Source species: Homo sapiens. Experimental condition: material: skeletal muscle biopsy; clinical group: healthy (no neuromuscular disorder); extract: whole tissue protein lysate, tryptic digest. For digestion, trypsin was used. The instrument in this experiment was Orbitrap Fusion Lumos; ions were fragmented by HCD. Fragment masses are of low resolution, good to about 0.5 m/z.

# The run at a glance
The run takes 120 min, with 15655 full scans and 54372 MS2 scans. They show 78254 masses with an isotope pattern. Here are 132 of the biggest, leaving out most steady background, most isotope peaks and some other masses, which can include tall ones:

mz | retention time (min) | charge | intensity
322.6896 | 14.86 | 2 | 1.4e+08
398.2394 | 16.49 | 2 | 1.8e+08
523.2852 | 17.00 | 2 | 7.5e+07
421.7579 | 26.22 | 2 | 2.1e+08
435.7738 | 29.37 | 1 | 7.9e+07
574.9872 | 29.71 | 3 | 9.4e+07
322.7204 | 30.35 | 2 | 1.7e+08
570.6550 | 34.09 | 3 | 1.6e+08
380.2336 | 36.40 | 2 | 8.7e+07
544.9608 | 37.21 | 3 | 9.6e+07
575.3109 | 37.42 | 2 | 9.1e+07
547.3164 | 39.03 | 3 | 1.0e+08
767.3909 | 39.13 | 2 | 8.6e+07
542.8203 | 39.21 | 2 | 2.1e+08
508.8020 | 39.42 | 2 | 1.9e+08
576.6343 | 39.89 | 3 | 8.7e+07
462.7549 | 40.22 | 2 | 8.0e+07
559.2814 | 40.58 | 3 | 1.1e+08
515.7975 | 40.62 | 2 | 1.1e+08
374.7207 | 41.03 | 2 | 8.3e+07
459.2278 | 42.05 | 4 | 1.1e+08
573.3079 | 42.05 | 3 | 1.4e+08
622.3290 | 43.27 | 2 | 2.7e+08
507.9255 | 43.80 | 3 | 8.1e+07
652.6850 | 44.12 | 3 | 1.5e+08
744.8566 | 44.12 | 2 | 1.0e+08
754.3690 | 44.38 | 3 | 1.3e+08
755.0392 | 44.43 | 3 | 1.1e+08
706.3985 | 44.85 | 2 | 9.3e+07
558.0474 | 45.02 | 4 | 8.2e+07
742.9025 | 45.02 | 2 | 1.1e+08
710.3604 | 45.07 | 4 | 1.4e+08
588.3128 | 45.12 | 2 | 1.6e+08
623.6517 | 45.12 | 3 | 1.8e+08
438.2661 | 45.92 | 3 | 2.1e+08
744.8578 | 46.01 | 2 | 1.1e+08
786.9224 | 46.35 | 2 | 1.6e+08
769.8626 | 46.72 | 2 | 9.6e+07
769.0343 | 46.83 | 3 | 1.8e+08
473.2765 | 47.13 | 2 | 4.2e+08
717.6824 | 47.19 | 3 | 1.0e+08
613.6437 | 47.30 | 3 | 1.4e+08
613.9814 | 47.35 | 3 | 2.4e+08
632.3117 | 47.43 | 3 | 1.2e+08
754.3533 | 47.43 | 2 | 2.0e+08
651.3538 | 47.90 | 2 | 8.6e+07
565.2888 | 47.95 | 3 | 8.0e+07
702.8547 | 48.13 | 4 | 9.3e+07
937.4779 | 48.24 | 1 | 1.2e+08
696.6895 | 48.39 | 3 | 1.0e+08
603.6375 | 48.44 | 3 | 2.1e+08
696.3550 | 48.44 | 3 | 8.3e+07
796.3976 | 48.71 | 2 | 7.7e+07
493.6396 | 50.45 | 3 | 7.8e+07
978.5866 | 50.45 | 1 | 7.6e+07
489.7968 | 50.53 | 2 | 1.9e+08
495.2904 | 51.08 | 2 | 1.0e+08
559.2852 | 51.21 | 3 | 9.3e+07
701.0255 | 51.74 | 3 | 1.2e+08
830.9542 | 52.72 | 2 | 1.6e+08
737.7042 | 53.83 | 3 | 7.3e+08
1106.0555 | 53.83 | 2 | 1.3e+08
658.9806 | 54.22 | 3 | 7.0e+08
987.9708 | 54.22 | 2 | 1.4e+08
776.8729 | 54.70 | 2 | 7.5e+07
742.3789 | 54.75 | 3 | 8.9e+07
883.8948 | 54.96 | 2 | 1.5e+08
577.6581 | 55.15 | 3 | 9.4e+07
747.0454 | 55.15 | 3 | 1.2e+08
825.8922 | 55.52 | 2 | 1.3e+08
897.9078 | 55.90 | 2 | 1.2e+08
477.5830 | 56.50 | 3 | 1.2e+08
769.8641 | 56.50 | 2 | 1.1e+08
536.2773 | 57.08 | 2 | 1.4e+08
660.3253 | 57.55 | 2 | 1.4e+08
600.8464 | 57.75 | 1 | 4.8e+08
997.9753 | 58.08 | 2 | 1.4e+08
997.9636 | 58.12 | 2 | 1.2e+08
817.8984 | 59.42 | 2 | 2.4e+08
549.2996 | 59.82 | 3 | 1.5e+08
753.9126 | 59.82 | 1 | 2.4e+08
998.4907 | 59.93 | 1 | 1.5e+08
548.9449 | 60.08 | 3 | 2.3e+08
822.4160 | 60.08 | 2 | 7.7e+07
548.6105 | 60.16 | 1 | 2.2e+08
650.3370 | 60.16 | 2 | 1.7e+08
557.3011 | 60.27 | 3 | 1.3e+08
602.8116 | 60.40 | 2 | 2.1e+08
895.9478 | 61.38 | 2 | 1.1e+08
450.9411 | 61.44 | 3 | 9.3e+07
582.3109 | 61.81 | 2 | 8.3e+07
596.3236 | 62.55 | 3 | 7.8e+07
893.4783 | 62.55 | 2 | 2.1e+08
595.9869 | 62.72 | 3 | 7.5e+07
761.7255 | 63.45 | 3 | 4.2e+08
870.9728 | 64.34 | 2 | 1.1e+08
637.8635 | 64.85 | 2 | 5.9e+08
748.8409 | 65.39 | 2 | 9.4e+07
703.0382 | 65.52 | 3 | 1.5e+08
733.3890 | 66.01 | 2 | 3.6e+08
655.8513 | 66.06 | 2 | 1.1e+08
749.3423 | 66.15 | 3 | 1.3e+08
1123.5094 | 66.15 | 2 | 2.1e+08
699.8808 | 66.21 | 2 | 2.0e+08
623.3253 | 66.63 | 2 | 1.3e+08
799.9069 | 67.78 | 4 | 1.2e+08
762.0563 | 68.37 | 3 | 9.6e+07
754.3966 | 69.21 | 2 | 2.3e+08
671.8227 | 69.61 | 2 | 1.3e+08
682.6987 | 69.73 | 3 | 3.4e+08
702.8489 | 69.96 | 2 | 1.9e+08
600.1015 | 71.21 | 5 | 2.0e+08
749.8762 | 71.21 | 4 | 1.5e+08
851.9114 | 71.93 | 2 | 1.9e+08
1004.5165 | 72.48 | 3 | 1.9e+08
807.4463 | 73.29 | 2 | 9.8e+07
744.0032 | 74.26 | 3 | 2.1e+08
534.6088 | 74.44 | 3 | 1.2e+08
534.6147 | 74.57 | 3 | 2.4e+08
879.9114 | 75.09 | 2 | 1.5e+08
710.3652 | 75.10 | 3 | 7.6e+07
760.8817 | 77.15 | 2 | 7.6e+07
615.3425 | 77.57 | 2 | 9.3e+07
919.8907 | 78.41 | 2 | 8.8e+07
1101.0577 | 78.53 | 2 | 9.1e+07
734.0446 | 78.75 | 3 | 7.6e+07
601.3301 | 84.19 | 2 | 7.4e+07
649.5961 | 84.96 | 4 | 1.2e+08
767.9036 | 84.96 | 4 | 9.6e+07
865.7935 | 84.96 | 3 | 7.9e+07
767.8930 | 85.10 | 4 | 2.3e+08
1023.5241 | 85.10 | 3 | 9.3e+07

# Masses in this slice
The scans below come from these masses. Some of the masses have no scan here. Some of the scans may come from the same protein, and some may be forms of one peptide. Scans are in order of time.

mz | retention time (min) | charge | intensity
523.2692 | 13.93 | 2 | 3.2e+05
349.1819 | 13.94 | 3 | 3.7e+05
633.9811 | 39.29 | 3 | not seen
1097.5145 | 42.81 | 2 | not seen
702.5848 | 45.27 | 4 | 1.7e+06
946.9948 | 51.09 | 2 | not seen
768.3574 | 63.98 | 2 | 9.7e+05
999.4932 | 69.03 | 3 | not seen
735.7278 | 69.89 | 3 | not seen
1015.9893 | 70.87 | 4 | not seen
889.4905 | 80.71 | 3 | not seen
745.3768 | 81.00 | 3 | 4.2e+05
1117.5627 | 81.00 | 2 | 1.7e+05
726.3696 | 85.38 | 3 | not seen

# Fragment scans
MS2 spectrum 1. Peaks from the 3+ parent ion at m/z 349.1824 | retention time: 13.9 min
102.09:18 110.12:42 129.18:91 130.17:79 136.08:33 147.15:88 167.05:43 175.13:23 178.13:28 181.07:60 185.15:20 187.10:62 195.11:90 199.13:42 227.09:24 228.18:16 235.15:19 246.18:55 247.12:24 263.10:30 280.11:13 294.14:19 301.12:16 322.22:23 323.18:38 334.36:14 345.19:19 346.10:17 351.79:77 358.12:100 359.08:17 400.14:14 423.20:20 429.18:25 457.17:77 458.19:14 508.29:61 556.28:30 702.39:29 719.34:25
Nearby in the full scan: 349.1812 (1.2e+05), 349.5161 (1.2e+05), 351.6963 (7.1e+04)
Possible sequences:
#1 EDVGHYVVK: 0.99
Protein: Titin (TTN, Q8WZ42)
Identified fragments:
147.15 → y(1)
246.18 → y(2)
345.19 → y(3)
508.29 → y(4)
323.18 → y(5)²⁺
702.39 → y(6)
351.79 → y(6)²⁺
235.15 → y(6)³⁺
129.18 → y(1)-H2O
227.09 → b(2)-H2O
102.09 → a(1)
110.12 → imm H
136.08 → imm Y

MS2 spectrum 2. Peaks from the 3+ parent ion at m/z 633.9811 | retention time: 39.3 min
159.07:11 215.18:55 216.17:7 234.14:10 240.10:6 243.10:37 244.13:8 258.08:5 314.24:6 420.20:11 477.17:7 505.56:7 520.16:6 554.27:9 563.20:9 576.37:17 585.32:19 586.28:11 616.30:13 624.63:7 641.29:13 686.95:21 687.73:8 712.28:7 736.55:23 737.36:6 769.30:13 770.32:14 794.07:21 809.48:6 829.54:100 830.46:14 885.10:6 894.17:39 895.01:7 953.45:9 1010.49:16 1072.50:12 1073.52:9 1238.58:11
Possible sequences:
#1 LEADVSGRPPPTMEWSK: 0.99
Protein: Titin (TTN, Q8WZ42)
Identified fragments:
234.14 → y(2)
420.20 → y(3)
1072.50 → y(9)
686.95 → y(12)²⁺
736.55 → y(13)²⁺
794.07 → y(14)²⁺
829.54 → y(15)²⁺
894.17 → y(16)²⁺
243.10 → b(2)
314.24 → b(3)
885.10 → y(16)-H2O²⁺
215.18 → a(2)
159.07 → imm W
1073.52 → y(9) iso1

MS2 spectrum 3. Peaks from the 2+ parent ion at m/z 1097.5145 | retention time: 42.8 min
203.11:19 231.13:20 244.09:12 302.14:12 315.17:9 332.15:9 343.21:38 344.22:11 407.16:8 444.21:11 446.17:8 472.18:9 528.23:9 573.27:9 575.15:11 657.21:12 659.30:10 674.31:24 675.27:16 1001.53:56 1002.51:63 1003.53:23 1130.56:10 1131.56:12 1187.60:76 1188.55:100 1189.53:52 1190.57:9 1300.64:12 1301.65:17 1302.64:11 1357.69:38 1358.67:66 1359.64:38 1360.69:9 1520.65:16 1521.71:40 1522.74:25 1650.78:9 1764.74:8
Possible sequences:
#1 VMAENEYGIGEPTETTEPVK: 0.99
Protein: Titin (TTN, Q8WZ42)
Identified fragments:
343.21 → y(3)
472.18 → y(4)
573.27 → y(5)
1001.53 → y(9)
1130.56 → y(10)
1187.60 → y(11)
1300.64 → y(12)
1357.69 → y(13)
231.13 → b(2)
302.14 → b(3)
528.23 → b(5)-NH3
657.21 → b(6)-NH3
203.11 → a(2)
674.31 → b(6) or y(6)
1520.65 → b(14) or y(14)

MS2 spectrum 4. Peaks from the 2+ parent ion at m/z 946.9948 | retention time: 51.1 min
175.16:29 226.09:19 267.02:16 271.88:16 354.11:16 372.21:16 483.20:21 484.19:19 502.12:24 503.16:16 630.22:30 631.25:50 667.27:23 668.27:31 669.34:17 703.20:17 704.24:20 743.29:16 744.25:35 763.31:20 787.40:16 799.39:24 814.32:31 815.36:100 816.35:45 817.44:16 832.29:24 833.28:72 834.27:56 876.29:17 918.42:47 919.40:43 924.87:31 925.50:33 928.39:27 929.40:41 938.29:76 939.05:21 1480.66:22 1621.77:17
Possible sequences:
#1 RDTSTTTWQIVSATVAR: 0.90
Protein: Titin (TTN, Q8WZ42)
Identified fragments:
175.16 → y(1)
703.20 → y(7)
667.27 → y(12)²⁺
1621.77 → y(15)
271.88 → b(2)
763.31 → b(7)
799.39 → y(8)-NH3
938.29 → prec-H2O²⁺

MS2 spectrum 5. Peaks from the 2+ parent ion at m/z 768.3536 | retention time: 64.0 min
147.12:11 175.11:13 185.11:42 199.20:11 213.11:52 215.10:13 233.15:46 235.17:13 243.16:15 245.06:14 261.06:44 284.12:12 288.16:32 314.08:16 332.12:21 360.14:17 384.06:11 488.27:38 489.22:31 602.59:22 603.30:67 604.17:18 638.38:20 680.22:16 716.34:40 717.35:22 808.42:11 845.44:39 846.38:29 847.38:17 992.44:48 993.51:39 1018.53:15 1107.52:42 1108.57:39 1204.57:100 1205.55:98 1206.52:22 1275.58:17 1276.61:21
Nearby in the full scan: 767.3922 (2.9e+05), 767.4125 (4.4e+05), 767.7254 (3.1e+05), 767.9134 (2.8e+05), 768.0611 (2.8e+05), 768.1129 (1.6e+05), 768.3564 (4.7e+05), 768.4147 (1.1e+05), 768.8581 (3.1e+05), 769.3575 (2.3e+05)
Possible sequences:
#1 EMAPDFELDAELR: 0.99
Protein: Titin (TTN, Q8WZ42)
Identified fragments:
175.11 → y(1)
288.16 → y(2)
488.27 → y(4)
603.30 → y(5)
716.34 → y(6)
845.44 → y(7)
992.44 → y(8)
1107.52 → y(9)
1204.57 → y(10)
1275.58 → y(11)
638.38 → y(11)²⁺
261.06 → b(2)
332.12 → b(3)
243.16 → b(2)-H2O
314.08 → b(3)-H2O
233.15 → a(2)
604.17 → y(5) iso1
717.35 → y(6) iso1
993.51 → y(8) iso1

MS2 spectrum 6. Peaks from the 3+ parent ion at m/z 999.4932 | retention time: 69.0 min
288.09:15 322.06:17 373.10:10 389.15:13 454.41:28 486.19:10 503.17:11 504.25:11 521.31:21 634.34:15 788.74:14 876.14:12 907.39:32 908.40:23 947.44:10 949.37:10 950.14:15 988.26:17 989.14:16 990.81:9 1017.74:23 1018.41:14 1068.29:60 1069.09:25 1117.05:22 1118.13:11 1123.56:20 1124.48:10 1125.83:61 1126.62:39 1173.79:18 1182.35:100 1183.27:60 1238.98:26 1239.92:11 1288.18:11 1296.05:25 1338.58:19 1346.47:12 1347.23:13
Possible sequences:
#1 ASFTNIIDTHFEVTGLVEDHRYEFR: 0.99
Protein: Titin (TTN, Q8WZ42)
Identified fragments:
322.06 → y(2)
907.39 → y(6)
454.41 → y(6)²⁺
949.37 → y(15)²⁺
1017.74 → y(16)²⁺
1068.29 → y(17)²⁺
1125.83 → y(18)²⁺
1182.35 → y(19)²⁺
1238.98 → y(20)²⁺
1296.05 → y(21)²⁺
1346.47 → y(22)²⁺
521.31 → b(5)
634.34 → b(6)
988.26 → b(18)²⁺
1338.58 → b(23)²⁺
288.09 → b(3)-H2O
389.15 → b(4)-H2O
503.17 → b(5)-H2O
504.25 → b(5)-NH3
788.74 → b(14)²⁺ or y(19)³⁺
908.40 → y(6) iso1

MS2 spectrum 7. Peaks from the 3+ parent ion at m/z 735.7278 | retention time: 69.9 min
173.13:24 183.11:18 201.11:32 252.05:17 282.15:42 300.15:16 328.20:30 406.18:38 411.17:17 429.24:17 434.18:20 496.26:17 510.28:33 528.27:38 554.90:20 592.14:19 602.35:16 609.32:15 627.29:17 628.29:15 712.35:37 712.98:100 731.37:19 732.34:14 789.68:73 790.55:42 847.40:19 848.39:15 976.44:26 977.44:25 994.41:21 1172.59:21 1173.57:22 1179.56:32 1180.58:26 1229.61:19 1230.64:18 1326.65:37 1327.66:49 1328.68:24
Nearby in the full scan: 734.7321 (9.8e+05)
Possible sequences:
#1 VTVLDVPGPPGPVEISN[+0.9840]VSAEK: 0.70
#2 VTVLDVPGPPGPVEISNVSAEK at M+1: 0.10
#3 anything else: 0.20
A deamidated peptide is hard to tell from a heavier isotope of the unmodified one.
Protein: Titin (TTN, Q8WZ42), if the peptide is right
Identified fragments for the leading candidate:
434.18 → y(4)
848.39 → y(8)
977.44 → y(9)
1173.57 → y(11)
1327.66 → y(13)
712.98 → y(14)²⁺
789.68 → y(16)²⁺
201.11 → b(2)
300.15 → b(3)
528.27 → b(5)
627.29 → b(6)
183.11 → b(2)-H2O
282.15 → b(3)-H2O
510.28 → b(5)-H2O
609.32 → b(6)-H2O
173.13 → a(2)
1328.68 → y(13) iso1

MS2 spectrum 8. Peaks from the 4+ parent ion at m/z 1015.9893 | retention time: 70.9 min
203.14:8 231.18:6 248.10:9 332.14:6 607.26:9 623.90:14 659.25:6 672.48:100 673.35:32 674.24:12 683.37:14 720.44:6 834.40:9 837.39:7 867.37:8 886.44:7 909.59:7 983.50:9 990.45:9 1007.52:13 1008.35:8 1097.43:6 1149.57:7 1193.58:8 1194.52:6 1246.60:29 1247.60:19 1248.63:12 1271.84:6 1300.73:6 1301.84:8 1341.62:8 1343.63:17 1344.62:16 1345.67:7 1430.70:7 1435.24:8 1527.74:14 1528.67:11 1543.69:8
Possible sequences:
#1 VMAENEYGIGEPTETTEPVKASEAPSPPDSLNIMDITK: 0.90
Protein: Titin (TTN, Q8WZ42)
Identified fragments:
248.10 → y(2)
607.26 → y(5)
720.44 → y(6)
834.40 → y(7)
1149.57 → y(10)
1246.60 → y(11)
623.90 → y(11)²⁺
1343.63 → y(12)
672.48 → y(12)²⁺
1430.70 → y(13)
1527.74 → y(14)
837.39 → b(7)
1193.58 → b(11)
990.45 → b(9)-NH3
203.14 → a(2)
1007.52 → y(19)²⁺ or b(9)
1194.52 → b(11) iso1
1247.60 → y(11) iso1
1344.62 → y(12) iso1
1528.67 → y(14) iso1

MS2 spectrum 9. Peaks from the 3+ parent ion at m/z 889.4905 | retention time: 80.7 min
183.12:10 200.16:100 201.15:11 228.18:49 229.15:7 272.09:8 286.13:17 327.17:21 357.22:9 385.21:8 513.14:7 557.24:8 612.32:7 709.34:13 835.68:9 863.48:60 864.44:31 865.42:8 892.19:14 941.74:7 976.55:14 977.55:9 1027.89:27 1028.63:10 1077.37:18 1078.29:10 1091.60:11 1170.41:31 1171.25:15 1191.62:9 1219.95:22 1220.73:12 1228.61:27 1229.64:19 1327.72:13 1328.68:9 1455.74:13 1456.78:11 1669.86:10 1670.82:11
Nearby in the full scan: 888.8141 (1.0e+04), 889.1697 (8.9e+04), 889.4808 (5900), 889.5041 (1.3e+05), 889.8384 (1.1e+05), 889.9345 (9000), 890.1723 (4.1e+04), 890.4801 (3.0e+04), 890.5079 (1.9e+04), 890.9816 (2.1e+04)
Possible sequences:
#1 NIVGEVGDVITIQVHDIPGPPTGPIK at M+1: 0.85
#2 anything else: 0.15
Protein: Titin (TTN, Q8WZ42)
Identified fragments:
357.22 → y(3)
709.34 → y(7)
863.48 → y(9)
976.55 → y(10)
1091.60 → y(11)
1228.61 → y(12)
1327.72 → y(13)
1455.74 → y(14)
1669.86 → y(16)
835.68 → y(16)²⁺
557.24 → y(16)³⁺
892.19 → y(17)²⁺
1077.37 → y(21)²⁺
1170.41 → y(23)²⁺
1219.95 → y(24)²⁺
228.18 → b(2)
327.17 → b(3)
513.14 → b(5)
200.16 → a(2)
1027.89 → y(20)²⁺ or b(20)²⁺
864.44 → y(9) iso1
977.55 → y(10) iso1
1229.64 → y(12) iso1
1328.68 → y(13) iso1
1456.78 → y(14) iso1
1670.82 → y(16) iso1

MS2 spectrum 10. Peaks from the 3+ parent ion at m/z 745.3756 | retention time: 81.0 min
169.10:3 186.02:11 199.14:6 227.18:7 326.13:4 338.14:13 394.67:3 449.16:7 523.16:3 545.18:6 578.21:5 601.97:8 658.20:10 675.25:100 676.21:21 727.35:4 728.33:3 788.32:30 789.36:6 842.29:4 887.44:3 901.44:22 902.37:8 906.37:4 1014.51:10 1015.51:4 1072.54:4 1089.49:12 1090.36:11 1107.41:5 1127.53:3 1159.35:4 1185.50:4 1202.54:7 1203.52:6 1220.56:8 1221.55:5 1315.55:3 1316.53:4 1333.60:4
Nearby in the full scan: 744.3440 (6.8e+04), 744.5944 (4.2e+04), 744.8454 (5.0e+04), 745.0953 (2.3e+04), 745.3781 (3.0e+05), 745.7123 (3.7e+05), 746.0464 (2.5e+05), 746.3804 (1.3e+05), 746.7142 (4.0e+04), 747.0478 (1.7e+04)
Possible sequences:
#1 ANIENTESFTLLIIPEC[+57.0215]NR: 0.90
Protein: Titin (TTN, Q8WZ42)
Identified fragments:
449.16 → y(3)
578.21 → y(4)
675.25 → y(5)
338.14 → y(5)²⁺
788.32 → y(6)
394.67 → y(6)²⁺
901.44 → y(7)
1014.51 → y(8)
1127.53 → y(9)
186.02 → b(2)
1107.41 → b(10)
1220.56 → b(11)
1333.60 → b(12)
658.20 → y(5)-NH3
169.10 → b(2)-NH3
842.29 → b(8)-NH3
1089.49 → b(10)-H2O
545.18 → b(10)-H2O²⁺
1202.54 → b(11)-H2O
601.97 → b(11)-H2O²⁺
1315.55 → b(12)-H2O
676.21 → y(5) iso1
789.36 → y(6) iso1
902.37 → y(7) iso1
1015.51 → y(8) iso1
1221.55 → b(11) iso1

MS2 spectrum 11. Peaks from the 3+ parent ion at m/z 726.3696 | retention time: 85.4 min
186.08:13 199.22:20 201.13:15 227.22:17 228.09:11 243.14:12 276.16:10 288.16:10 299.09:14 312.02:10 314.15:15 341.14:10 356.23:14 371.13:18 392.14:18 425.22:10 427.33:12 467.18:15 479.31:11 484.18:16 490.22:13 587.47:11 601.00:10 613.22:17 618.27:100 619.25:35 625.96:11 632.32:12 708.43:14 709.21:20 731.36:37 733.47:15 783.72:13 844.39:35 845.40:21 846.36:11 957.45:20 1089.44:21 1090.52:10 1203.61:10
Against scan 10, this peptide measures about 57.02 Da lighter. Recurring here: that scan's b(2). Shifted by that mass: scan 10's y(3) to 392.14, y(5) to 618.27, y(6) to 731.36, y(7) to 844.39, y(8) to 957.45.
Possible sequences:
#1 ANIENTESFTLLIIPECNR: 0.90
Protein: Titin (TTN, Q8WZ42)
Identified fragments:
392.14 → y(3)
618.27 → y(5)
731.36 → y(6)
844.39 → y(7)
957.45 → y(8)
479.31 → y(8)²⁺
186.08 → b(2)
299.09 → b(3)
1089.44 → b(10)-H2O
619.25 → y(5) iso1
845.40 → y(7) iso1
1090.52 → b(10)-H2O iso1

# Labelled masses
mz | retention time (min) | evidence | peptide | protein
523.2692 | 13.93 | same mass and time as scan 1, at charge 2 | EDVGHYVVK | TTN
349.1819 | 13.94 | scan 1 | EDVGHYVVK | TTN
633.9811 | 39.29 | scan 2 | LEADVSGRPPPTMEWSK | TTN
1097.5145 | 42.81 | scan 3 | VMAENEYGIGEPTETTEPVK | TTN
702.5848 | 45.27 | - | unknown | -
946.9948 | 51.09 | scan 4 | RDTSTTTWQIVSATVAR | TTN
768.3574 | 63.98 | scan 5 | EMAPDFELDAELR | TTN
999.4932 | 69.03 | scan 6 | ASFTNIIDTHFEVTGLVEDHRYEFR | TTN
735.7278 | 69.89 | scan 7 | VTVLDVPGPPGPVEISN[+0.9840]VSAEK (uncertain) | TTN, if the peptide is right
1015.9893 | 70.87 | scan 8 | VMAENEYGIGEPTETTEPVKASEAPSPPDSLNIMDITK | TTN
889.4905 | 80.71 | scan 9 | NIVGEVGDVITIQVHDIPGPPTGPIK at M+1 | TTN
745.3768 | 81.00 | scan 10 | ANIENTESFTLLIIPEC[+57.0215]NR | TTN
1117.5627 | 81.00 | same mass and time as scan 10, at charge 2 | ANIENTESFTLLIIPEC[+57.0215]NR | TTN
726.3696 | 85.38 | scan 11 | ANIENTESFTLLIIPECNR | TTN

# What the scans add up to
- Scans 1, 2, 3, 4, 5, 6, 8, 9, 10 and 11: 9 peptides of Titin (TTN, Q8WZ42). These scans cover residues 21698-21710, 21748-21766, 21868-21905, 22069-22094, 22408-22424, 23140-23148, 23208-23224 and 23415-23439 of its 34350 residues. Scan 7 may belong here too.